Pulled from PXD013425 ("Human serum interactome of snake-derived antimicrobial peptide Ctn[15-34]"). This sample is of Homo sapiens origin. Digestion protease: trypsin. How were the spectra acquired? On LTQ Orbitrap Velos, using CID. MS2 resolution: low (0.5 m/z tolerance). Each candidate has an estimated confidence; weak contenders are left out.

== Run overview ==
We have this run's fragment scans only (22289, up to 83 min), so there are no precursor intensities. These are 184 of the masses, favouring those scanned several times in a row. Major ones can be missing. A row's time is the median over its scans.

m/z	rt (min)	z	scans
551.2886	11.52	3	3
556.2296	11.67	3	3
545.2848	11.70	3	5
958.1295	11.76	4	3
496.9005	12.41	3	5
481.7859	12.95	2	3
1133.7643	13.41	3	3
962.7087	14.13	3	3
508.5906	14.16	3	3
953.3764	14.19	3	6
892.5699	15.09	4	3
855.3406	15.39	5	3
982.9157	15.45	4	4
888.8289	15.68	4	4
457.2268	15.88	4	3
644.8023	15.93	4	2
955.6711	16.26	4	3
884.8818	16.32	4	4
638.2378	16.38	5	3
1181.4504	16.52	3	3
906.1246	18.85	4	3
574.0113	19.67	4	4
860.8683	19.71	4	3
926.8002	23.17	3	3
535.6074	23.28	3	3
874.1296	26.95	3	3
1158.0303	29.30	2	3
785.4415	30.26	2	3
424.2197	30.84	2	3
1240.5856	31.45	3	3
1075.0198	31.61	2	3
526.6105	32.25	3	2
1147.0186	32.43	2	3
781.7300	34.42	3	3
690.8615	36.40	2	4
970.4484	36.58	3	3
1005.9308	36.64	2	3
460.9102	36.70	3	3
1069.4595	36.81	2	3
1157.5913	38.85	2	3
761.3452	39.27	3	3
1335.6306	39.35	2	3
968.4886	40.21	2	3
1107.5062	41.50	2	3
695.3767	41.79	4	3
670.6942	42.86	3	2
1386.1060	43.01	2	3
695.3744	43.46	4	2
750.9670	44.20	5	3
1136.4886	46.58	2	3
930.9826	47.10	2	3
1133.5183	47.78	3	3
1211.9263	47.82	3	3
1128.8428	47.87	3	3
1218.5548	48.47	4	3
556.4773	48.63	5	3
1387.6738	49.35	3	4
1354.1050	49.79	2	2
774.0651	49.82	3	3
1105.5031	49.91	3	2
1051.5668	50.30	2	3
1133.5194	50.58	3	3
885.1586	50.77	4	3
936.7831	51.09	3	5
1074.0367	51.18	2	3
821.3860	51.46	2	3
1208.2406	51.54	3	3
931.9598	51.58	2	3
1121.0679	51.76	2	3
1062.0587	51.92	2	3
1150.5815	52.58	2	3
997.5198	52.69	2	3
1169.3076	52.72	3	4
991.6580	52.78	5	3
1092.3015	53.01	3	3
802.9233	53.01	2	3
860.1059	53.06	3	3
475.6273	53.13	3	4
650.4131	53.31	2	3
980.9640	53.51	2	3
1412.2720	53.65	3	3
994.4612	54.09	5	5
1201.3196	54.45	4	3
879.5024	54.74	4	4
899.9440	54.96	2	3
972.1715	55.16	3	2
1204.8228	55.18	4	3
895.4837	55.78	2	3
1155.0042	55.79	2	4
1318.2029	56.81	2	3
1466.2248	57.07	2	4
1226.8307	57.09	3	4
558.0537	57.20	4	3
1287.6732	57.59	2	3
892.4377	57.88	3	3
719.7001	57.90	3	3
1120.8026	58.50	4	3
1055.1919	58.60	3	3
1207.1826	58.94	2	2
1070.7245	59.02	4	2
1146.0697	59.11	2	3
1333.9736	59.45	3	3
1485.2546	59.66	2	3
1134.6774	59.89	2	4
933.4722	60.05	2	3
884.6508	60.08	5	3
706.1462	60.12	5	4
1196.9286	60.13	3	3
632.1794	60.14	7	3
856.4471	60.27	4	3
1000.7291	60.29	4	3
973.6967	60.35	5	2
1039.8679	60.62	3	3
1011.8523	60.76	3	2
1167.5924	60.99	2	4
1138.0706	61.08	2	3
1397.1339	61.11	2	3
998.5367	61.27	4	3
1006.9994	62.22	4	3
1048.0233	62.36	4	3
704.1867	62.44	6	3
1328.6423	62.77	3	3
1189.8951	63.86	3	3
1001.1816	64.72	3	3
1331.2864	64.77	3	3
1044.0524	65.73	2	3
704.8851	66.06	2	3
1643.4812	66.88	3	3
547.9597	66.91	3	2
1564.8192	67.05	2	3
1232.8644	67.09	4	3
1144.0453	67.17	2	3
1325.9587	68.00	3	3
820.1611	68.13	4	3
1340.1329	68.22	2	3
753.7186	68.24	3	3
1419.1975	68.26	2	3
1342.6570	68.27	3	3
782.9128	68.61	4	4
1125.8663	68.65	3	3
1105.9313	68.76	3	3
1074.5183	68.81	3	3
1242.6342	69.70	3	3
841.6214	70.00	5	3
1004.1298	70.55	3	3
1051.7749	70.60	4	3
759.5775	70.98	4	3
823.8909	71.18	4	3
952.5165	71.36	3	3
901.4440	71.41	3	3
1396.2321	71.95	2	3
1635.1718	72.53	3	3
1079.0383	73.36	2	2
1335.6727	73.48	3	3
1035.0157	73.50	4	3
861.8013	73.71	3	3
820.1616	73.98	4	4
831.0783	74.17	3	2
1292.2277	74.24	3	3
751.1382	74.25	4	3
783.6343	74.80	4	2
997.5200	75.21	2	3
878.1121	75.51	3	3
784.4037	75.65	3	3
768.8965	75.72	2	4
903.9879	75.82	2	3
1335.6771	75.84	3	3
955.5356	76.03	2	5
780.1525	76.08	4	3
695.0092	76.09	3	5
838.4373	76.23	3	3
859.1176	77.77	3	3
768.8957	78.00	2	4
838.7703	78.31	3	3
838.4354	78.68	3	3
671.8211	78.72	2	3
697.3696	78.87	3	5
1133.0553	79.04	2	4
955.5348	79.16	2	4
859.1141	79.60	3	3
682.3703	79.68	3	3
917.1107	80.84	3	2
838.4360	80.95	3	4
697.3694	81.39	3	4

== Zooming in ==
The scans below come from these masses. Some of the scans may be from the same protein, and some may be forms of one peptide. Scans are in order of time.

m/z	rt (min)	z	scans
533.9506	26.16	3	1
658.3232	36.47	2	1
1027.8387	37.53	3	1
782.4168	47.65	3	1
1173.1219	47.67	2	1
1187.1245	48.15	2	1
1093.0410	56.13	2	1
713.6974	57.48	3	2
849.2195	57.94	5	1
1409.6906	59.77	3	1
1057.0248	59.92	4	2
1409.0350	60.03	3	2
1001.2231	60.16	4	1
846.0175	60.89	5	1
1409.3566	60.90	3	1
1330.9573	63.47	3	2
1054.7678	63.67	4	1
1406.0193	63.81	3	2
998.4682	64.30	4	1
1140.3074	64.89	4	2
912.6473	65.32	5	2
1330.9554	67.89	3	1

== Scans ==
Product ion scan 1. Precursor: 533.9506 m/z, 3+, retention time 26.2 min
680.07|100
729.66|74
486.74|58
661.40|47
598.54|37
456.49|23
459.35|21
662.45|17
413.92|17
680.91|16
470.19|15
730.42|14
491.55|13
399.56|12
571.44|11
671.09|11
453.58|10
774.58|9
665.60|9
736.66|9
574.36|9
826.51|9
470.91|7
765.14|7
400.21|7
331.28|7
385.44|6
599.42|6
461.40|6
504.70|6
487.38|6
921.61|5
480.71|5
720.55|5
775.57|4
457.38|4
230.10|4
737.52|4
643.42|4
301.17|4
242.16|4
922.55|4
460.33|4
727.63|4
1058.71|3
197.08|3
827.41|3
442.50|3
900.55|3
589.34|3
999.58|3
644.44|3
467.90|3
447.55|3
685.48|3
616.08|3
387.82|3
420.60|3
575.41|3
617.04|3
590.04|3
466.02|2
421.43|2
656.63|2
Rank 1: AAVYHHFISDGVRK
Estimated probability: 0.99
Protein: Complement C3 (C3, P01024)
Peak identities: 459.35 (y4), 574.36 (y5), 661.40 (y6), 774.58 (y7), 387.82 (y7²⁺), 1058.71 (y9), 598.54 (y10²⁺), 399.56 (y10³⁺), 680.07 (y11²⁺), 453.58 (y11³⁺), 729.66 (y12²⁺), 486.74 (y12³⁺), 765.14 (y13²⁺), 242.16 (b3), 826.51 (b7), 413.92 (b7²⁺), 470.19 (b8²⁺), 571.44 (b10²⁺), 643.42 (y6-H2O), 671.09 (y11-H2O²⁺), 460.33 (y4 iso1), 575.41 (y5 iso1), 662.45 (y6 iso1), 775.57 (y7 iso1), 827.41 (b7 iso1)

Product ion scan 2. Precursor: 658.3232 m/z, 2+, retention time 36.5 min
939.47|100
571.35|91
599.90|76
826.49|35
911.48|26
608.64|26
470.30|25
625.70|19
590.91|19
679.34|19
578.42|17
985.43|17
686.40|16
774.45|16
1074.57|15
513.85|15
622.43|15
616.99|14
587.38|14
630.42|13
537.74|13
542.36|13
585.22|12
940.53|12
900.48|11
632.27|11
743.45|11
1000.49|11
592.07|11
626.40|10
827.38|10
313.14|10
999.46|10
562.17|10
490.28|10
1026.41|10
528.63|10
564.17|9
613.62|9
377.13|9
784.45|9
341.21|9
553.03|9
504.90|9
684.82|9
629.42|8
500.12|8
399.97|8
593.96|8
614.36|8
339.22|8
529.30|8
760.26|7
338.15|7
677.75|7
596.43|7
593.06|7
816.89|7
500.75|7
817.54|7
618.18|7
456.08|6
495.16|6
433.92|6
Compared with scan 1, the neutral mass is about 284.20 Da lighter. Recurring here: that scan's b7 and b10²⁺. Shifted by that mass, divided by the ion's charge: scan 1's y6 to 377.13 (y4 here), y7 to 490.28 (y5 here), y9 to 774.45 (y7 here), y12²⁺ to 587.38 (y10²⁺ here).
Rank 1: AAVYHHFISDGV
Estimated probability: 0.99
Protein: Complement C3 (C3, P01024)
Peak identities: 377.13 (y4), 490.28 (y5), 774.45 (y7), 911.48 (y8), 1074.57 (y9), 587.38 (y10²⁺), 542.36 (b5), 679.34 (b6), 826.49 (b7), 939.47 (b8), 571.35 (b10²⁺), 599.90 (b11²⁺), 827.38 (b7 iso1), 940.53 (b8 iso1)

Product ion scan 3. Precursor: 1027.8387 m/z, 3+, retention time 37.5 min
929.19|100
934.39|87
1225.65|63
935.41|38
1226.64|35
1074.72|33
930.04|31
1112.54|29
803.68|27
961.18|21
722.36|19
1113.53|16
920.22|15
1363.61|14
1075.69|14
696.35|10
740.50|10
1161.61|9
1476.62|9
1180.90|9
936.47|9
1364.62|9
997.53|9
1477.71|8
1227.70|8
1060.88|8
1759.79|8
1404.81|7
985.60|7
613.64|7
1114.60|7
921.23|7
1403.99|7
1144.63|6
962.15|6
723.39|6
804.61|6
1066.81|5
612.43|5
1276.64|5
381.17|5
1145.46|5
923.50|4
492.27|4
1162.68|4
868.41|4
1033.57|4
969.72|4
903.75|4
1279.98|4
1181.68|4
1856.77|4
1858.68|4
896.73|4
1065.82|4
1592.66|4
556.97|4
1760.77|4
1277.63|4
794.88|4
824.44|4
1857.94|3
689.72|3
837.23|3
Rank 1: LGREGVQKEDIPPADLSDQVPDTESETR
Estimated probability: 0.99
Protein: Complement C3 (C3, P01024)
Peak identities: 492.27 (y4), 722.36 (y6), 837.23 (y7), 934.39 (y8), 1033.57 (y9), 1161.61 (y10), 1363.61 (y12), 1476.62 (y13), 1759.79 (y16), 1856.77 (y17), 929.19 (y17²⁺), 985.60 (y18²⁺), 612.43 (b6), 740.50 (b7), 868.41 (b8), 997.53 (b9), 1112.54 (b10), 556.97 (b10²⁺), 1225.65 (b11), 803.68 (b15²⁺), 903.75 (b17²⁺), 961.18 (b18²⁺), 1074.72 (b20²⁺), 1180.90 (b22²⁺), 935.41 (y8 iso1), 1113.53 (b10 iso1), 1226.64 (b11 iso1), 1364.62 (y12 iso1), 1477.71 (y13 iso1), 1760.77 (y16 iso1), 1857.94 (y17 iso1)

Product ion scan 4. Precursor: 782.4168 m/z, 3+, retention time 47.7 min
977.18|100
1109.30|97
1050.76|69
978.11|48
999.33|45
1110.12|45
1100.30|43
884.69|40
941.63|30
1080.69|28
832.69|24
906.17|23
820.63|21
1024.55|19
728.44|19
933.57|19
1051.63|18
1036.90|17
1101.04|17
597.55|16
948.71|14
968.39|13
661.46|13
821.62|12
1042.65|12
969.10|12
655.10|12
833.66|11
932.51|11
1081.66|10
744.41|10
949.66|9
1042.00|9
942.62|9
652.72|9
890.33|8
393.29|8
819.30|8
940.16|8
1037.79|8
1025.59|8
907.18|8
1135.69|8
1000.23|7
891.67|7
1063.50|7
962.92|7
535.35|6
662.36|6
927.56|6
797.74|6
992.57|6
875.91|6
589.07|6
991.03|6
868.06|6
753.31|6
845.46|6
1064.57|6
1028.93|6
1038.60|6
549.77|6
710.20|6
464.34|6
Rank 1: KGYTQQLAFRQPSSAFAAFVK
Estimated probability: 0.99
Protein: Complement C3 (C3, P01024)
Peak identities: 393.29 (y3), 464.34 (y4), 535.35 (y5), 927.56 (y9), 1024.55 (y10), 655.10 (y12²⁺), 728.44 (y13²⁺), 820.63 (y15²⁺), 884.69 (y16²⁺), 948.71 (y17²⁺), 999.33 (y18²⁺), 1080.69 (y19²⁺), 1109.30 (y20²⁺), 819.30 (b7), 890.33 (b8), 597.55 (b10²⁺), 661.46 (b11²⁺), 832.69 (b15²⁺), 906.17 (b16²⁺), 941.63 (b17²⁺), 977.18 (b18²⁺), 1050.76 (b19²⁺), 1100.30 (b20²⁺), 744.41 (b13-H2O²⁺), 932.51 (b17-H2O²⁺), 1025.59 (y10 iso1)

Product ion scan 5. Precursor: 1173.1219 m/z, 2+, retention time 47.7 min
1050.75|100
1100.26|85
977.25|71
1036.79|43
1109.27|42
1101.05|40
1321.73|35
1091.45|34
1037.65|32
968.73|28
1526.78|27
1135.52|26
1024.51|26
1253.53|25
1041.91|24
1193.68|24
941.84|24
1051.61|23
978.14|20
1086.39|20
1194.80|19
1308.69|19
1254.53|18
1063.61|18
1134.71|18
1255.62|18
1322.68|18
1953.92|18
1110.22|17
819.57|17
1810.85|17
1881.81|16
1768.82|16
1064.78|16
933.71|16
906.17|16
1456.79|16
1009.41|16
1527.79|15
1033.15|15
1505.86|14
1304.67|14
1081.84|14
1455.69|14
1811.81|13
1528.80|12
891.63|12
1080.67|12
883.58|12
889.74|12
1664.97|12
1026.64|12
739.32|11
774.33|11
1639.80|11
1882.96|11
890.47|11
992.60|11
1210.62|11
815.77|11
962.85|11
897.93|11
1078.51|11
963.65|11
The same neutral mass as scan 4, at another charge and at about the same time. The peaks in common include scan 4's b7, b8, b16²⁺, b18²⁺, b19²⁺, y10, y19²⁺ and y20²⁺.
Rank 1: KGYTQQLAFRQPSSAFAAFVK
Estimated probability: 0.99
Protein: Complement C3 (C3, P01024)
Peak identities: 1024.51 (y10), 1308.69 (y12), 1455.69 (y13), 1526.78 (y14), 1639.80 (y15), 1080.67 (y19²⁺), 1109.27 (y20²⁺), 819.57 (b7), 890.47 (b8), 1193.68 (b10), 1321.73 (b11), 1505.86 (b13), 1810.85 (b16), 906.17 (b16²⁺), 977.25 (b18²⁺), 1050.75 (b19²⁺), 1304.67 (b11-NH3), 1100.26 (b20²⁺ or y20-H2O²⁺), 1194.80 (b10 iso1), 1322.68 (b11 iso1), 1456.79 (y13 iso1), 1527.79 (y14 iso1), 1811.81 (b16 iso1)

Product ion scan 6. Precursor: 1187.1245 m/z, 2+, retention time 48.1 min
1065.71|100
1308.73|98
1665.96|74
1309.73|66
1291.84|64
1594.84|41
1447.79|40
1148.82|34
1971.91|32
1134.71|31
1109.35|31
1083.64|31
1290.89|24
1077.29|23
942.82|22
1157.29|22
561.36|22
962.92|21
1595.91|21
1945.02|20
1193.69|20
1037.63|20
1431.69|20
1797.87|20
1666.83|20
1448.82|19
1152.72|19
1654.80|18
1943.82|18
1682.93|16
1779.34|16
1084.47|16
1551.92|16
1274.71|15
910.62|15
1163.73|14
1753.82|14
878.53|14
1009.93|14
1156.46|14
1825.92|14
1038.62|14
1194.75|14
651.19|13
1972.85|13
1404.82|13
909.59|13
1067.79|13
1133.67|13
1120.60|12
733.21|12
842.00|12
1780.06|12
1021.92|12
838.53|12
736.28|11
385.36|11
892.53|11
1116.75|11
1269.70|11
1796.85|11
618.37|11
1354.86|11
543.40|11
Rank 1: GYTQQLAFRQPSSAFAAFVKR
Estimated probability: 0.99
Protein: Complement C3 (C3, P01024)
Peak identities: 838.53 (y7), 1083.64 (y10), 1308.73 (y12), 962.92 (y17²⁺), 1077.29 (y19²⁺), 1065.71 (b9), 1193.69 (b10), 1753.82 (b16), 1971.91 (b18), 385.36 (y3-NH3), 1163.73 (y11-NH3), 561.36 (b5-NH3), 1037.63 (a9), 733.21 (y13²⁺ or b13²⁺), 842.00 (y15²⁺ or b15²⁺), 892.53 (b8-NH3 or y8-NH3), 909.59 (y8 or b8), 1290.89 (b11 or y12-H2O), 1447.79 (b13-NH3 or y13-NH3), 1665.96 (y15-NH3 or b15-NH3), 1682.93 (y15 or b15), 1084.47 (y10 iso1), 1194.75 (b10 iso1), 1309.73 (y12 iso1), 1972.85 (b18 iso1)

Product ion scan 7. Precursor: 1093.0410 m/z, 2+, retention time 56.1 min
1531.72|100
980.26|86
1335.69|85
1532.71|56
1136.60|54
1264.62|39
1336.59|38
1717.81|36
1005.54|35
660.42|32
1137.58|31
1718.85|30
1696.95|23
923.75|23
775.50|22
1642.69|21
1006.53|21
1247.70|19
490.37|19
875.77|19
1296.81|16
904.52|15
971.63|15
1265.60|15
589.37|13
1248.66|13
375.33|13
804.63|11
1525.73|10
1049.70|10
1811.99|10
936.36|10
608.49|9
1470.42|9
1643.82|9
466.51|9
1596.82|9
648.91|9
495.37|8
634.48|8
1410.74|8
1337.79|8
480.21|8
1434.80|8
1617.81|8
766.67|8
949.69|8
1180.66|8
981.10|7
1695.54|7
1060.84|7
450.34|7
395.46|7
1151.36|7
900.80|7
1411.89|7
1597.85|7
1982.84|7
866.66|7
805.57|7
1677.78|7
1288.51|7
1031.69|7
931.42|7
Rank 1: ILLQGT[Formyl]PVAQMTEDAVDAER
Estimated probability: 0.90
Protein: Complement C3 (C3, P01024)
Peak identities: 375.33 (y3), 490.37 (y4), 589.37 (y5), 660.42 (y6), 775.50 (y7), 904.52 (y8), 1005.54 (y9), 1136.60 (y10), 1264.62 (y11), 1335.69 (y12), 1434.80 (y13), 1531.72 (y14), 766.67 (y14²⁺), 1717.81 (y16), 923.75 (y17²⁺), 980.26 (y18²⁺), 1049.70 (b10), 1180.66 (b11), 1410.74 (b13), 1525.73 (b14), 1596.82 (b15), 1247.70 (y11-NH3), 450.34 (b4-H2O), 1031.69 (b10-H2O), 1677.78 (b16-H2O), 1006.53 (y9 iso1), 1137.58 (y10 iso1), 1248.66 (y11-NH3 iso1), 1265.60 (y11 iso1), 1336.59 (y12 iso1), 1411.89 (b13 iso1), 1532.71 (y14 iso1), 1597.85 (b15 iso1), 1718.85 (y16 iso1)

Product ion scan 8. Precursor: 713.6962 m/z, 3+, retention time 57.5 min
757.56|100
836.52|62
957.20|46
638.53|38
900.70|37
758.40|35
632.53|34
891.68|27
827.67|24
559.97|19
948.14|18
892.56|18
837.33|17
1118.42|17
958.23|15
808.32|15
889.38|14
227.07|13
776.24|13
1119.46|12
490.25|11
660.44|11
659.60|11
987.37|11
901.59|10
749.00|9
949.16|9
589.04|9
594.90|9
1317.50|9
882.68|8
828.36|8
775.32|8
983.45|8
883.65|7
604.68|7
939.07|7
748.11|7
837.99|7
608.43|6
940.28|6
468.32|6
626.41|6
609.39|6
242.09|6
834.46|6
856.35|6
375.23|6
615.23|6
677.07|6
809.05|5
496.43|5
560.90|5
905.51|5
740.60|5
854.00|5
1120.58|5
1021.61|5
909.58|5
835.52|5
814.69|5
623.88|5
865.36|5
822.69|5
Against scan 7, the neutral mass is about 46.00 Da lighter. Shared peaks include scan 7's y3, y4, y5, y6 and y7. Shifted by that mass, divided by the ion's charge: scan 7's y17²⁺ to 900.70, y18²⁺ to 957.20.
Rank 1: ILLQGTPVAQMT[Dehydrated]EDAVDAER
Estimated probability: 0.55
Alternative assignments: ILLQGTPVAQMTE[Dehydrated]DAVDAER [0.30]
Protein: Complement C3 (C3, P01024)
Peak identities, taking the likeliest candidate: 375.23 (y3), 490.25 (y4), 589.04 (y5), 660.44 (y6), 775.32 (y7), 987.37 (y9), 1118.42 (y10), 559.97 (y10²⁺), 623.88 (y11²⁺), 1317.50 (y12), 659.60 (y12²⁺), 757.56 (y14²⁺), 808.32 (y15²⁺), 836.52 (y16²⁺), 900.70 (y17²⁺), 957.20 (y18²⁺), 227.07 (b2), 468.32 (b4), 626.41 (b6), 1021.61 (b10), 740.60 (b14²⁺), 776.24 (b15²⁺), 948.14 (y18-H2O²⁺), 608.43 (b6-H2O), 909.58 (b18-H2O²⁺), 1119.46 (y10 iso1)

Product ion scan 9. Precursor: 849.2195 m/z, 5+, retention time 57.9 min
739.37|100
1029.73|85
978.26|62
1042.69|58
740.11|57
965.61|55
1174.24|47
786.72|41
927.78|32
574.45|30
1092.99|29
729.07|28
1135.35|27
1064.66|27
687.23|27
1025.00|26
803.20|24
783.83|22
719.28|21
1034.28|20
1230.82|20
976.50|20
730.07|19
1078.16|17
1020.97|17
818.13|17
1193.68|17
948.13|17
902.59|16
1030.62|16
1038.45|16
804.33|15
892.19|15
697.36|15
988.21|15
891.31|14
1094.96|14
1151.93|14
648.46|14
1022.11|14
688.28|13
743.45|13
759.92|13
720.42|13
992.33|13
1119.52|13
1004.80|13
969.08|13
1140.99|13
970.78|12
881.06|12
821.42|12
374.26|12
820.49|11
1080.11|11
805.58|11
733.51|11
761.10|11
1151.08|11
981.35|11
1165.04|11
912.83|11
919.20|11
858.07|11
Rank 1: LKHLIVTPSGC[Carbamidomethyl]GEQNM[Oxidation]IGMTPTVIAVHYLDETEQWEK as its M+1 isotope
Estimated probability: 0.75
Alternative assignments: LKHLIVTPSGC[Carbamidomethyl]GEQN[Deamidated]M[Oxidation]IGMTPTVIAVHYLDETEQWEK [0.10]
Protein: Complement C3 (C3, P01024)
Peak identities, taking the likeliest candidate: 719.28 (y5), 820.49 (y6), 739.37 (y11²⁺), 881.06 (y14²⁺), 1080.11 (y18²⁺), 1174.24 (y20²⁺), 1230.82 (y21²⁺), 805.58 (b7), 902.59 (b8), 818.13 (b15²⁺), 948.13 (b17²⁺), 976.50 (b18²⁺), 1140.99 (b21²⁺), 1029.73 (y17²⁺ or b10-NH3)

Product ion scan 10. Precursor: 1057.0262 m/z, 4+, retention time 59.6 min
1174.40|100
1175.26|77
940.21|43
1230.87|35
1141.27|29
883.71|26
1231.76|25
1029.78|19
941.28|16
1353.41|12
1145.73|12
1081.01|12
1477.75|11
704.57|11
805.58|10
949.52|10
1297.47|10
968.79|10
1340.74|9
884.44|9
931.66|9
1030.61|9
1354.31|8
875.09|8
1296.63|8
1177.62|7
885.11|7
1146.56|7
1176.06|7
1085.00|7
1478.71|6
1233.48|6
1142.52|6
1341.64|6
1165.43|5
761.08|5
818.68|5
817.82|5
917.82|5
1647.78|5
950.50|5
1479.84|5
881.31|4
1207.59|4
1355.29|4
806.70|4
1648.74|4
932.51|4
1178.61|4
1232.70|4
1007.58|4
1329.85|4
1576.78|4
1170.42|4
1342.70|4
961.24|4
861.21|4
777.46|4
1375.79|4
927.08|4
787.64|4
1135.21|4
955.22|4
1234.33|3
Rank 1: LKHLIVTPSGC[Carbamidomethyl]GEQNMIGMTPTVIAVHYLDETEQWEK
Estimated probability: 0.90
Protein: Complement C3 (C3, P01024)
Peak identities: 949.52 (y7), 1177.62 (y9), 1340.74 (y10), 1477.75 (y11), 1576.78 (y12), 1647.78 (y13), 1145.73 (y19²⁺), 1174.40 (y20²⁺), 1230.87 (y21²⁺), 1353.41 (y23²⁺), 1141.27 (y30³⁺), 704.57 (b6), 805.58 (b7), 761.08 (b14²⁺), 883.71 (b16²⁺), 940.21 (b17²⁺), 968.79 (b18²⁺), 787.64 (b7-H2O), 1375.79 (b13-NH3), 1029.78 (y17²⁺ or b10-NH3), 806.70 (b7 iso1), 950.50 (y7 iso1), 1178.61 (y9 iso1), 1341.64 (y10 iso1), 1478.71 (y11 iso1), 1648.74 (y13 iso1)

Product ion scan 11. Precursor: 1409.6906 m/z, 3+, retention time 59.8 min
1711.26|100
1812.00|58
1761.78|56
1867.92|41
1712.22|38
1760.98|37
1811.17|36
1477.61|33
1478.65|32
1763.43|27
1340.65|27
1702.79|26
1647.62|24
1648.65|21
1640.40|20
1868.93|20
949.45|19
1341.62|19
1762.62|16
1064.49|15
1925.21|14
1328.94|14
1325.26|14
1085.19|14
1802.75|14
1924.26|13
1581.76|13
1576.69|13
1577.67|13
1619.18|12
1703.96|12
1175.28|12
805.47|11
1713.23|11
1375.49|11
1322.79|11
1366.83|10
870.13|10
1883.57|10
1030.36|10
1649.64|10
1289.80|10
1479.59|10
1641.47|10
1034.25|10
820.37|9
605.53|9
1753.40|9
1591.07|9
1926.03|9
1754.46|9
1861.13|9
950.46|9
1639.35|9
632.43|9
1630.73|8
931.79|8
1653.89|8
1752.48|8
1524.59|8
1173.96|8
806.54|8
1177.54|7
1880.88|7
Rank 1: LKHLIVTPSGC[Carbamidomethyl]GEQN[Deamidated]MIGMTPTVIAVHYLDETEQWEK as its M+1 isotope
Estimated probability: 0.70
Alternative assignments: LKHLIVTPSGC[Carbamidomethyl]GEQ[Deamidated]NMIGMTPTVIAVHYLDETEQWEK as its M+1 isotope [0.20]
Protein: Complement C3 (C3, P01024)
Peak identities, taking the likeliest candidate: 820.37 (y6), 949.45 (y7), 1064.49 (y8), 1177.54 (y9), 1340.65 (y10), 1477.61 (y11), 1576.69 (y12), 1760.98 (y14), 1173.96 (y20²⁺), 1591.07 (y27²⁺), 1619.18 (y28²⁺), 1711.26 (y30²⁺), 1761.78 (y31²⁺), 1811.17 (y32²⁺), 1867.92 (y33²⁺), 605.53 (b5), 805.47 (b7), 632.43 (b12²⁺), 1085.19 (b20²⁺), 1375.49 (b26²⁺), 1639.35 (b30²⁺), 1653.89 (y29-H2O²⁺), 1175.28 (b22-H2O²⁺ or y31³⁺), 1581.76 (b29²⁺ or y27-H2O²⁺), 806.54 (b7 iso1), 950.46 (y7 iso1), 1341.62 (y10 iso1), 1478.65 (y11 iso1), 1577.67 (y12 iso1)

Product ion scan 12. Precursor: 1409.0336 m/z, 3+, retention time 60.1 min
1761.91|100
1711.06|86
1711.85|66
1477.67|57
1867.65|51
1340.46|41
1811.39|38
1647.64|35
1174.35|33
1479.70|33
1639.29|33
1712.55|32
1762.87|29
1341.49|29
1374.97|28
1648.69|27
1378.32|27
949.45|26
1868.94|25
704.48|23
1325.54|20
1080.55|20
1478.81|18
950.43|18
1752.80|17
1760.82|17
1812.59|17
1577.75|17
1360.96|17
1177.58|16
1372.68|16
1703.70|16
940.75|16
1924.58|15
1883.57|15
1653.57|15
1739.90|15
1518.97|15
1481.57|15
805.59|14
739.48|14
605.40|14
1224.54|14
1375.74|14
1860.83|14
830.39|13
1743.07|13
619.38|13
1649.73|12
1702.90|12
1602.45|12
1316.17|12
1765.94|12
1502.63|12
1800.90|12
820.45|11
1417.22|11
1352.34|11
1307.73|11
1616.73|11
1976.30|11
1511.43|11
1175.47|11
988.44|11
Same neutral mass as scan 10, at another charge and at about the same time. The peaks in common include scan 10's b6, b7, y7, y9, y10, y11, y13 and y20²⁺.
Rank 1: LKHLIVTPSGC[Carbamidomethyl]GEQNMIGMTPTVIAVHYLDETEQWEK
Estimated probability: 0.90
Protein: Complement C3 (C3, P01024)
Peak identities: 820.45 (y6), 949.45 (y7), 1177.58 (y9), 1340.46 (y10), 1477.67 (y11), 739.48 (y11²⁺), 1647.64 (y13), 1760.82 (y14), 1174.35 (y20²⁺), 1417.22 (y24²⁺), 1481.57 (y25²⁺), 988.44 (y25³⁺), 1711.06 (y30²⁺), 1867.65 (y33²⁺), 605.40 (b5), 704.48 (b6), 805.59 (b7), 1765.94 (b16), 1325.54 (b25²⁺), 1374.97 (b26²⁺), 1639.29 (b30²⁺), 1703.70 (b31²⁺), 1616.73 (b15-H2O), 1316.17 (b25-H2O²⁺), 950.43 (y7 iso1), 1341.49 (y10 iso1), 1478.81 (y11 iso1), 1648.69 (y13 iso1)

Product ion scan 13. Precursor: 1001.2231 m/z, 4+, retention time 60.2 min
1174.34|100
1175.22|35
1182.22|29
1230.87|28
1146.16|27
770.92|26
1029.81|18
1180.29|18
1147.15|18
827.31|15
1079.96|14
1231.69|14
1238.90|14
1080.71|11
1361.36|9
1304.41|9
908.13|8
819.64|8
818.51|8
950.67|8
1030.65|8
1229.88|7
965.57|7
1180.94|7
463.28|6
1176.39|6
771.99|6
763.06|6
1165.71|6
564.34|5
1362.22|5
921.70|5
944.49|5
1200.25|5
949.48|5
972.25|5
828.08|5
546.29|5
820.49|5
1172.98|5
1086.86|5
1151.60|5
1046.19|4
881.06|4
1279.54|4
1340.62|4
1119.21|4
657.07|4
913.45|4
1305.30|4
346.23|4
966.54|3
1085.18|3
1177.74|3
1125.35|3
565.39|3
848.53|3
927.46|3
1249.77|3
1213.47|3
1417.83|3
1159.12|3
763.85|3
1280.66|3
Rank 1: HLIVTPSGC[Carbamidomethyl]GEQN[Deamidated]MIGM[Oxidation]TPTVIAVHYLDETEQWEK as its M+1 isotope
Estimated probability: 0.60
Alternative assignments: HLIVTPSGC[Carbamidomethyl]GEQ[Deamidated]NMIGM[Oxidation]TPTVIAVHYLDETEQWEK as its M+1 isotope [0.25]
Protein: Complement C3 (C3, P01024)
Peak identities, taking the likeliest candidate: 949.48 (y7), 1340.62 (y10), 881.06 (y14²⁺), 1029.81 (y17²⁺), 1079.96 (y18²⁺), 1182.22 (y20²⁺), 1238.90 (y21²⁺), 1304.41 (y22²⁺), 1361.36 (y23²⁺), 908.13 (y23³⁺), 1180.29 (y31³⁺), 463.28 (b4), 564.34 (b5), 965.57 (b9), 1151.60 (b11), 1279.54 (b12), 848.53 (b16²⁺), 1174.34 (y31-H2O³⁺), 346.23 (b3-H2O), 546.29 (b5-H2O), 966.54 (b9 iso1), 1280.66 (b12 iso1)

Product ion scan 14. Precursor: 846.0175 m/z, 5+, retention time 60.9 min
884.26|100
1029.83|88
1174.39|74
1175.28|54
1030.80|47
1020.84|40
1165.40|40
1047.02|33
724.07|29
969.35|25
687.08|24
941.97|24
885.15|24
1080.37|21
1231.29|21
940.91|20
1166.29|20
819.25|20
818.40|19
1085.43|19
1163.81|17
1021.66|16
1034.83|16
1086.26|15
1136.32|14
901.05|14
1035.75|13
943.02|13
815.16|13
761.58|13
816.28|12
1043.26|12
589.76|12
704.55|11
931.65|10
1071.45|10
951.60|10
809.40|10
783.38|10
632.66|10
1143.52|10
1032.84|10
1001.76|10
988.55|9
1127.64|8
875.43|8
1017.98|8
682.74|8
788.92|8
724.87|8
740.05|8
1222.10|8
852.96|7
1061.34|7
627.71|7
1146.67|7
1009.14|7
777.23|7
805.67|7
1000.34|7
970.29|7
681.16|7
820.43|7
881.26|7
Rank 1: LKHLIVTPSGC[Carbamidomethyl]GEQ[Deamidated]NMIGMTPTVIAVHYLDETEQWEK
Estimated probability: 0.50
Alternative assignments: LKHLIVTPSGC[Carbamidomethyl]GEQN[Deamidated]MIGMTPTVIAVHYLDETEQWEK [0.30]
Protein: Complement C3 (C3, P01024), if the peptide is right
Peak identities, taking the likeliest candidate: 788.92 (y12²⁺), 1029.83 (y17²⁺), 1080.37 (y18²⁺), 1174.39 (y20²⁺), 704.55 (b6), 805.67 (b7), 761.58 (b14²⁺), 818.40 (b15²⁺), 969.35 (b18²⁺), 1034.83 (b19²⁺), 884.26 (b25³⁺ or b16²⁺)

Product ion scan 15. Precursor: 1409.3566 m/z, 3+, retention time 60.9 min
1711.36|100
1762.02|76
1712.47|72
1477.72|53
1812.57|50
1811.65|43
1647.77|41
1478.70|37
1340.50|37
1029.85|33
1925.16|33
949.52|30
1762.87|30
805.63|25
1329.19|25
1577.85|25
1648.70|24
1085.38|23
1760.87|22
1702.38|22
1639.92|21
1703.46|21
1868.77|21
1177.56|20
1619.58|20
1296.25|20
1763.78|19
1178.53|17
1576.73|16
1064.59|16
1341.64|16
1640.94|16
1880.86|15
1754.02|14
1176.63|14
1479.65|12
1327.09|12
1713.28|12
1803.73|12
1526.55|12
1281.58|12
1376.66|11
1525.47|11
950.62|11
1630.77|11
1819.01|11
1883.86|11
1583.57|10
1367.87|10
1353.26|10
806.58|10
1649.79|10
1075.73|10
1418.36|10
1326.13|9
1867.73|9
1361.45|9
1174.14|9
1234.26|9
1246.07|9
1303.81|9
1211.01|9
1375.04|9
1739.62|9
Compared with scan 12, the neutral mass is about 0.97 Da heavier. The peaks in common include scan 12's y7, y9, y10, y11, y13, y14, y20²⁺ and y30²⁺.
Rank 1: LKHLIVTPSGC[Carbamidomethyl]GEQN[Deamidated]MIGMTPTVIAVHYLDETEQWEK
Estimated probability: 0.60
Alternative assignments: LKHLIVTPSGC[Carbamidomethyl]GEQ[Deamidated]NMIGMTPTVIAVHYLDETEQWEK [0.35]
Protein: Complement C3 (C3, P01024)
Peak identities, taking the likeliest candidate: 949.52 (y7), 1064.59 (y8), 1177.56 (y9), 1340.50 (y10), 1477.72 (y11), 1576.73 (y12), 1647.77 (y13), 1760.87 (y14), 1029.85 (y17²⁺), 1174.14 (y20²⁺), 1296.25 (y22²⁺), 1619.58 (y28²⁺), 1711.36 (y30²⁺), 1762.02 (y31²⁺), 1811.65 (y32²⁺), 1329.19 (y35³⁺), 805.63 (b7), 1085.38 (b20²⁺), 1525.47 (b28²⁺), 1819.01 (b33²⁺), 806.58 (b7 iso1), 950.62 (y7 iso1), 1178.53 (y9 iso1), 1341.64 (y10 iso1), 1478.70 (y11 iso1), 1648.70 (y13 iso1)

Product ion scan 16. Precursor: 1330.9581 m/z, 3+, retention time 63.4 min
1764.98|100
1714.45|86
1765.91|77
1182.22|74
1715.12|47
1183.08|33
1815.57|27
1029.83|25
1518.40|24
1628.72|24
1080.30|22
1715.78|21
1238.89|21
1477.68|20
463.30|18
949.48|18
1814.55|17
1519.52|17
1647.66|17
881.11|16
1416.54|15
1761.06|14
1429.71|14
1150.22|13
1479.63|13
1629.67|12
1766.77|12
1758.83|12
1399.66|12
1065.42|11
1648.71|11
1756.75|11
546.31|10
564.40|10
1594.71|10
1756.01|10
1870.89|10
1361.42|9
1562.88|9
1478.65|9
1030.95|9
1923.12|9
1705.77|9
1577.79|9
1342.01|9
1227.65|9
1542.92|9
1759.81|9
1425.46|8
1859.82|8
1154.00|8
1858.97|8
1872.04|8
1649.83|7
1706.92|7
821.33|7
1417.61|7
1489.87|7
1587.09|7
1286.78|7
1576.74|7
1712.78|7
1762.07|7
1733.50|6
Compared with scan 10, this peptide measures about 234.22 Da lighter. Shared peaks include scan 10's y7, y11, y12 and y13.
Rank 1: HLIVTPSGC[Trioxidation]GEQNMIGM[Oxidation]TPTVIAVHYLDETEQWEK
Estimated probability: 0.80
Protein: Complement C3 (C3, P01024), if the peptide is right
Peak identities: 949.48 (y7), 1477.68 (y11), 1576.74 (y12), 1647.66 (y13), 881.11 (y14²⁺), 1029.83 (y17²⁺), 1080.30 (y18²⁺), 1154.00 (y19²⁺), 1182.22 (y20²⁺), 1238.89 (y21²⁺), 1361.42 (y23²⁺), 1425.46 (y24²⁺), 1489.87 (y25²⁺), 1518.40 (y26²⁺), 1714.45 (y30²⁺), 1764.98 (y31²⁺), 1814.55 (y32²⁺), 1870.89 (y33²⁺), 463.30 (b4), 564.40 (b5), 1628.72 (b15), 1923.12 (b34²⁺), 546.31 (b5-H2O), 1478.65 (y11 iso1), 1629.67 (b15 iso1), 1648.71 (y13 iso1)

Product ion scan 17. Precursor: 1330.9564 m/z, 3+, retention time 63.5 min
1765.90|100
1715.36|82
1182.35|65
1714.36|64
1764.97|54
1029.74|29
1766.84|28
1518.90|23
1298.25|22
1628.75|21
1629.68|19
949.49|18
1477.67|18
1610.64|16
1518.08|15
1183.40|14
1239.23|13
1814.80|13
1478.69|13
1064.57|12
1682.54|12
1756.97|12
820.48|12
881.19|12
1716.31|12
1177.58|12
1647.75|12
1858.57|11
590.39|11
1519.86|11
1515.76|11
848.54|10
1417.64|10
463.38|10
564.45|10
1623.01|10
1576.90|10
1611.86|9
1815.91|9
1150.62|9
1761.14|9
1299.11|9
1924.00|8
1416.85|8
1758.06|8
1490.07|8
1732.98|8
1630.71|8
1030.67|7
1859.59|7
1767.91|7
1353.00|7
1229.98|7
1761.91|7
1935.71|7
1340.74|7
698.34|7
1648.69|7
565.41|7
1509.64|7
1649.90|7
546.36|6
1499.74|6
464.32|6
Relative to scan 10, the neutral mass is about 234.23 Da lighter. The peaks in common include scan 10's y7, y9, y10, y11, y12 and y13.
Rank 1: HLIVTPSGC[Trioxidation]GEQNMIGM[Oxidation]TPTVIAVHYLDETEQWEK
Estimated probability: 0.80
Protein: Complement C3 (C3, P01024), if the peptide is right
Peak identities: 590.39 (y4), 820.48 (y6), 949.49 (y7), 1064.57 (y8), 1177.58 (y9), 1340.74 (y10), 1477.67 (y11), 1576.90 (y12), 1647.75 (y13), 881.19 (y14²⁺), 1029.74 (y17²⁺), 1182.35 (y20²⁺), 1490.07 (y25²⁺), 1518.08 (y26²⁺), 1714.36 (y30²⁺), 1764.97 (y31²⁺), 463.38 (b4), 564.45 (b5), 1515.76 (b14), 1628.75 (b15), 1858.57 (b33²⁺), 546.36 (b5-H2O), 1814.80 (b17-H2O or y32²⁺), 1478.69 (y11 iso1), 1629.68 (b15 iso1), 1648.69 (y13 iso1)

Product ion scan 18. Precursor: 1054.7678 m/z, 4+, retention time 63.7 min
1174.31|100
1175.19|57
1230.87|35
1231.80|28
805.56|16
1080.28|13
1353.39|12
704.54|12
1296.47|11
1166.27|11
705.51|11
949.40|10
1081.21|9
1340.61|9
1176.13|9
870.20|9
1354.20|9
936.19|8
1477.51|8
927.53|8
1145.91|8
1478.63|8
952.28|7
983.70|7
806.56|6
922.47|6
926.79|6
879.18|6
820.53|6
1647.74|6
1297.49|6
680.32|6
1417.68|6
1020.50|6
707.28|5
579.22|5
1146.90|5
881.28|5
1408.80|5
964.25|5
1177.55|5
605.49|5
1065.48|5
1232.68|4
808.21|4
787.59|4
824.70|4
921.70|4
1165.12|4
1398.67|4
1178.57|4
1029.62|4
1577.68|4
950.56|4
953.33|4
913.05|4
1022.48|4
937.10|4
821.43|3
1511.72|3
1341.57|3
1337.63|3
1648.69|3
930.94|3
Against scan 10, the neutral mass is about 9.03 Da lighter. Shared peaks include scan 10's y7, y9, y10, y11, y13, y20²⁺, y21²⁺ and y23²⁺.
Rank 1: LKHLIVTPSGC[Trioxidation]GEQNMIGMTPTVIAVHYLDETEQWEK
Estimated probability: 0.80
Protein: Complement C3 (C3, P01024), if the peptide is right
Peak identities: 820.53 (y6), 949.40 (y7), 1177.55 (y9), 1340.61 (y10), 1477.51 (y11), 1647.74 (y13), 1174.31 (y20²⁺), 1230.87 (y21²⁺), 1296.47 (y22²⁺), 1353.39 (y23²⁺), 605.49 (b5), 704.54 (b6), 805.56 (b7), 1511.72 (b14), 787.59 (b7-H2O), 1080.28 (y18²⁺ or b20²⁺), 806.56 (b7 iso1), 821.43 (y6 iso1), 950.56 (y7 iso1), 1178.57 (y9 iso1), 1341.57 (y10 iso1), 1478.63 (y11 iso1)

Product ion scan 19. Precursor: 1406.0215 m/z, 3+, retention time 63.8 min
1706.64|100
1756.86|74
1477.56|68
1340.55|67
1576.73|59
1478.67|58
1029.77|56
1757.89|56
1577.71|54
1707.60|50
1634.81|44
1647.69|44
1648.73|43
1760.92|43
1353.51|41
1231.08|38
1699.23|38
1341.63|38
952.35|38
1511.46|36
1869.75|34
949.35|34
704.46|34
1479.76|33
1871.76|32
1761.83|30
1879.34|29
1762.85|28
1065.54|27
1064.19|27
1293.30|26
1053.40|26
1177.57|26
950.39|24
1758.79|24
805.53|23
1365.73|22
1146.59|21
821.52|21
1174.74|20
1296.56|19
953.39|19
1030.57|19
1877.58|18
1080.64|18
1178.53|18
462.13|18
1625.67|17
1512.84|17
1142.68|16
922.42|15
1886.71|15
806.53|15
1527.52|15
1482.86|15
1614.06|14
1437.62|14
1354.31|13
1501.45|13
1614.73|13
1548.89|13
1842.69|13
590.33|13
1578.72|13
Compared with scan 10, this peptide measures about 9.03 Da lighter. Recurring here: that scan's b7, y7, y9, y10, y11, y13, y21²⁺ and y23²⁺.
Rank 1: LKHLIVTPSGC[Trioxidation]GEQNMIGMTPTVIAVHYLDETEQWEK
Estimated probability: 0.60
Protein: Complement C3 (C3, P01024), if the peptide is right
Peak identities: 462.13 (y3), 590.33 (y4), 949.35 (y7), 1177.57 (y9), 1340.55 (y10), 1477.56 (y11), 1647.69 (y13), 1760.92 (y14), 1231.08 (y21²⁺), 1296.56 (y22²⁺), 1353.51 (y23²⁺), 1614.06 (y28²⁺), 1706.64 (y30²⁺), 704.46 (b6), 805.53 (b7), 1625.67 (b15), 1869.75 (b17), 1634.81 (b30²⁺), 1699.23 (b31²⁺), 1029.77 (b19²⁺ or y17²⁺), 1576.73 (y12 or b29²⁺), 1756.86 (y31²⁺ or b16), 806.53 (b7 iso1), 950.39 (y7 iso1), 1178.53 (y9 iso1), 1341.63 (y10 iso1), 1478.67 (y11 iso1), 1648.73 (y13 iso1), 1761.83 (y14 iso1)

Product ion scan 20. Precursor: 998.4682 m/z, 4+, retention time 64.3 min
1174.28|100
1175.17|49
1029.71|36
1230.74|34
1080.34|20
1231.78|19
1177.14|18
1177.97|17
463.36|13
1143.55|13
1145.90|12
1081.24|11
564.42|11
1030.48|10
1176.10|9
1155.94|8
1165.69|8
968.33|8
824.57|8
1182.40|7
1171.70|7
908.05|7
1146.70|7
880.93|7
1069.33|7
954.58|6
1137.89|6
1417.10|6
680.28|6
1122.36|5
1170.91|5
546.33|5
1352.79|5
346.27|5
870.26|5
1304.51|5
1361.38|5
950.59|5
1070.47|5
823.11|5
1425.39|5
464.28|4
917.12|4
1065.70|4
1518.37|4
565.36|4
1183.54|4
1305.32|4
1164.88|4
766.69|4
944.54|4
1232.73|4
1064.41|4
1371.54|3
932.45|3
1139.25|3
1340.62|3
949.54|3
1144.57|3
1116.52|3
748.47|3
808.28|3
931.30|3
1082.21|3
Relative to scan 10, the neutral mass is about 234.23 Da lighter. The peaks in common include that scan's y7, y10, y19²⁺, y20²⁺ and y21²⁺. Moved by the same mass, divided by the ion's charge: scan 10's b17²⁺ to 823.11 (b15²⁺ here).
Rank 1: HLIVTPSGC[Trioxidation]GEQNM[Oxidation]IGMTPTVIAVHYLDETEQWEK
Estimated probability: 0.80
Protein: Complement C3 (C3, P01024), if the peptide is right
Peak identities: 949.54 (y7), 1064.41 (y8), 1340.62 (y10), 824.57 (y13²⁺), 880.93 (y14²⁺), 1029.71 (y17²⁺), 1080.34 (y18²⁺), 1145.90 (y19²⁺), 1174.28 (y20²⁺), 1230.74 (y21²⁺), 1361.38 (y23²⁺), 1425.39 (y24²⁺), 1518.37 (y26²⁺), 1143.55 (y30³⁺), 1177.14 (y31³⁺), 463.36 (b4), 564.42 (b5), 748.47 (b7), 823.11 (b15²⁺), 917.12 (b17²⁺), 932.45 (y7-NH3), 346.27 (b3-H2O), 546.33 (b5-H2O), 464.28 (b4 iso1), 565.36 (b5 iso1)

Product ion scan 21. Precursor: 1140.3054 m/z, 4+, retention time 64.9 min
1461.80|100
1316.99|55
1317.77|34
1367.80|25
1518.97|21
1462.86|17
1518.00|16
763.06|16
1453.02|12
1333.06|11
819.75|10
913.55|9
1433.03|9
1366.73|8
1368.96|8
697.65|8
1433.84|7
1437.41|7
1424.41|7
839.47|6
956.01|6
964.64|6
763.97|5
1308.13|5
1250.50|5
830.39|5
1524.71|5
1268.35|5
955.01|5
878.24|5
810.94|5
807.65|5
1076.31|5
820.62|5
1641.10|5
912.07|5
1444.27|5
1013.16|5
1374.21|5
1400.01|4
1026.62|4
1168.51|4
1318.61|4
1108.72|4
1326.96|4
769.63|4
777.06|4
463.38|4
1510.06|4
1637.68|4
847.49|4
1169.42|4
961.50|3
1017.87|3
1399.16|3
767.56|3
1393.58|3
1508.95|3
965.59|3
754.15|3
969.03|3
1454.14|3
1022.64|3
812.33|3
Rank 1: HLIVTPSGC[Carbamidomethyl]GEQNMIGMTPTVIAVHYLDETEQWEKFGLEK
Estimated probability: 0.90
Protein: Complement C3 (C3, P01024)
Peak identities: 1026.62 (y16²⁺), 1268.35 (y21²⁺), 1316.99 (y22²⁺), 1433.03 (y24²⁺), 1518.00 (y26²⁺), 463.38 (b4), 1022.64 (b10), 1393.58 (b13), 1524.71 (b14), 763.06 (b14²⁺), 1637.68 (b15), 913.55 (b17²⁺), 1453.02 (y25-NH3²⁺), 819.75 (b15²⁺ or y13²⁺)

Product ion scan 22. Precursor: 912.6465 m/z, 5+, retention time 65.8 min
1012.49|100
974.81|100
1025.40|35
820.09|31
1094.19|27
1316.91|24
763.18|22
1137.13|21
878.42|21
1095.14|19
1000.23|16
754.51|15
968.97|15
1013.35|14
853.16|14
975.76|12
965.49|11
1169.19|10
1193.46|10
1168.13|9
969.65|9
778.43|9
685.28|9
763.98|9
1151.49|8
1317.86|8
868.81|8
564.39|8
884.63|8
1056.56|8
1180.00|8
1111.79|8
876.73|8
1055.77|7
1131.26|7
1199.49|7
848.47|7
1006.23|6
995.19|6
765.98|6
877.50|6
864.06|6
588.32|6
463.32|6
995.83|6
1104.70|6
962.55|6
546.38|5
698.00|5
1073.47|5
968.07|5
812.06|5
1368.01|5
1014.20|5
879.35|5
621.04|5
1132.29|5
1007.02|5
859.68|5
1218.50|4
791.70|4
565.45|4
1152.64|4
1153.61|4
Rank 1: HLIVTPSGC[Carbamidomethyl]GEQNMIGMTPTVIAVHYLDETEQWEKFGLEK as its M+1 isotope
Estimated probability: 0.35
Alternative assignments: HLIVTPSGC[Carbamidomethyl]GEQN[Deamidated]MIGMTPTVIAVHYLDETEQWEKFGLEK [0.25]; HLIVTPSGC[Carbamidomethyl]GEQ[Deamidated]NMIGMTPTVIAVHYLDETEQWEKFGLEK [0.15]
Protein: Complement C3 (C3, P01024), if the peptide is right
Peak identities, taking the likeliest candidate: 1168.13 (y19²⁺), 1316.91 (y22²⁺), 878.42 (y22³⁺), 974.81 (y25³⁺), 1094.19 (y28³⁺), 463.32 (b4), 564.39 (b5), 965.49 (b9), 1151.49 (b11), 763.18 (b14²⁺), 1169.19 (b22²⁺), 546.38 (b5-H2O), 1012.49 (b19²⁺ or y26³⁺), 1152.64 (b11 iso1)

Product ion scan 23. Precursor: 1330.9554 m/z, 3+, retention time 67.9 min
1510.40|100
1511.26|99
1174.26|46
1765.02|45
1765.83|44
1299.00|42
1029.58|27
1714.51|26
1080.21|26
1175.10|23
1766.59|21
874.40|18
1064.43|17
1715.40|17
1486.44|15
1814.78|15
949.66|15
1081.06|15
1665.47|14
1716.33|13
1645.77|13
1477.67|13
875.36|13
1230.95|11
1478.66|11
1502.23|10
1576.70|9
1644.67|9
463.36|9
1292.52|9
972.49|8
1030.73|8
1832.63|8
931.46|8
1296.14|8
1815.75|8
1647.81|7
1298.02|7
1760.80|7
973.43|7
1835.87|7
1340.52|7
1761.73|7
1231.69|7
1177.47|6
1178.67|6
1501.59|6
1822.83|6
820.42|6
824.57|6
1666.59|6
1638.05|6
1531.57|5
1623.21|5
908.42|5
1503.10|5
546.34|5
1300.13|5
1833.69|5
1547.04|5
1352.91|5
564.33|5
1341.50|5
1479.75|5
Compared with scan 10, this peptide measures about 234.23 Da lighter. The peaks in common include that scan's y7, y9, y10, y11, y12, y13, y20²⁺ and y21²⁺.
Rank 1: HLIVTPSGC[Trioxidation]GEQNM[Oxidation]IGMTPTVIAVHYLDETEQWEK
Estimated probability: 0.65
Protein: Complement C3 (C3, P01024), if the peptide is right
Peak identities: 820.42 (y6), 949.66 (y7), 1064.43 (y8), 1177.47 (y9), 1340.52 (y10), 1477.67 (y11), 1576.70 (y12), 1647.81 (y13), 824.57 (y13²⁺), 1760.80 (y14), 1029.58 (y17²⁺), 1080.21 (y18²⁺), 1174.26 (y20²⁺), 1230.95 (y21²⁺), 1714.51 (y30²⁺), 1765.02 (y31²⁺), 463.36 (b4), 564.33 (b5), 1531.57 (b14), 1644.67 (b15), 1832.63 (b17), 931.46 (y7-H2O), 546.34 (b5-H2O), 1814.78 (y32²⁺ or b17-H2O), 1341.50 (y10 iso1), 1478.66 (y11 iso1), 1761.73 (y14 iso1), 1833.69 (b17 iso1)

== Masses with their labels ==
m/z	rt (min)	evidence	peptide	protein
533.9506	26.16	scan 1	AAVYHHFISDGVRK	C3
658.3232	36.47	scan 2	AAVYHHFISDGV	C3
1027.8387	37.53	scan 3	LGREGVQKEDIPPADLSDQVPDTESETR	C3
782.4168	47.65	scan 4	KGYTQQLAFRQPSSAFAAFVK	C3
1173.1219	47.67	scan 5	KGYTQQLAFRQPSSAFAAFVK	C3
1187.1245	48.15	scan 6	GYTQQLAFRQPSSAFAAFVKR	C3
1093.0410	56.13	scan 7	ILLQGT[Formyl]PVAQMTEDAVDAER	C3
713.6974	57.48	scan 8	ILLQGTPVAQMT[Dehydrated]EDAVDAER (site uncertain)	C3
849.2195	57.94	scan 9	LKHLIVTPSGC[Carbamidomethyl]GEQNM[Oxidation]IGMTPTVIAVHYLDETEQWEK as its M+1 isotope (uncertain)	C3
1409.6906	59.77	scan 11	LKHLIVTPSGC[Carbamidomethyl]GEQN[Deamidated]MIGMTPTVIAVHYLDETEQWEK as its M+1 isotope (uncertain)	C3
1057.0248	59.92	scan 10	LKHLIVTPSGC[Carbamidomethyl]GEQNMIGMTPTVIAVHYLDETEQWEK	C3
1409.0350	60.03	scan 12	LKHLIVTPSGC[Carbamidomethyl]GEQNMIGMTPTVIAVHYLDETEQWEK	C3
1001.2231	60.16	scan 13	HLIVTPSGC[Carbamidomethyl]GEQN[Deamidated]MIGM[Oxidation]TPTVIAVHYLDETEQWEK as its M+1 isotope (uncertain)	C3
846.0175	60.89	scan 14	LKHLIVTPSGC[Carbamidomethyl]GEQ[Deamidated]NMIGMTPTVIAVHYLDETEQWEK (only a guess)	C3, if the peptide is right
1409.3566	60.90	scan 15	LKHLIVTPSGC[Carbamidomethyl]GEQN[Deamidated]MIGMTPTVIAVHYLDETEQWEK (site uncertain)	C3
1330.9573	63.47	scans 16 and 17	HLIVTPSGC[Trioxidation]GEQNMIGM[Oxidation]TPTVIAVHYLDETEQWEK (uncertain)	C3, if the peptide is right
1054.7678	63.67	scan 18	LKHLIVTPSGC[Trioxidation]GEQNMIGMTPTVIAVHYLDETEQWEK (uncertain)	C3, if the peptide is right
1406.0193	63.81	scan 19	LKHLIVTPSGC[Trioxidation]GEQNMIGMTPTVIAVHYLDETEQWEK (uncertain)	C3, if the peptide is right
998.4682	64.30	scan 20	HLIVTPSGC[Trioxidation]GEQNM[Oxidation]IGMTPTVIAVHYLDETEQWEK (uncertain)	C3, if the peptide is right
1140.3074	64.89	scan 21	HLIVTPSGC[Carbamidomethyl]GEQNMIGMTPTVIAVHYLDETEQWEKFGLEK	C3
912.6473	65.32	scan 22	HLIVTPSGC[Carbamidomethyl]GEQNMIGMTPTVIAVHYLDETEQWEKFGLEK as its M+1 isotope (only a guess)	C3, if the peptide is right
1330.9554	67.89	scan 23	HLIVTPSGC[Trioxidation]GEQNM[Oxidation]IGMTPTVIAVHYLDETEQWEK (uncertain)	C3, if the peptide is right

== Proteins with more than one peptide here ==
- Scans 1, 2, 3, 4, 5, 6, 7, 8, 9, 10, 11, 12, 13, 15 and 21: 9 peptides of Complement C3 (C3, P01024). These scans cover residues 914-927, 952-1041 and 1051-1072 of its 1663 residues. Scans 14, 16, 17, 18, 19, 20, 22 and 23 may belong here too.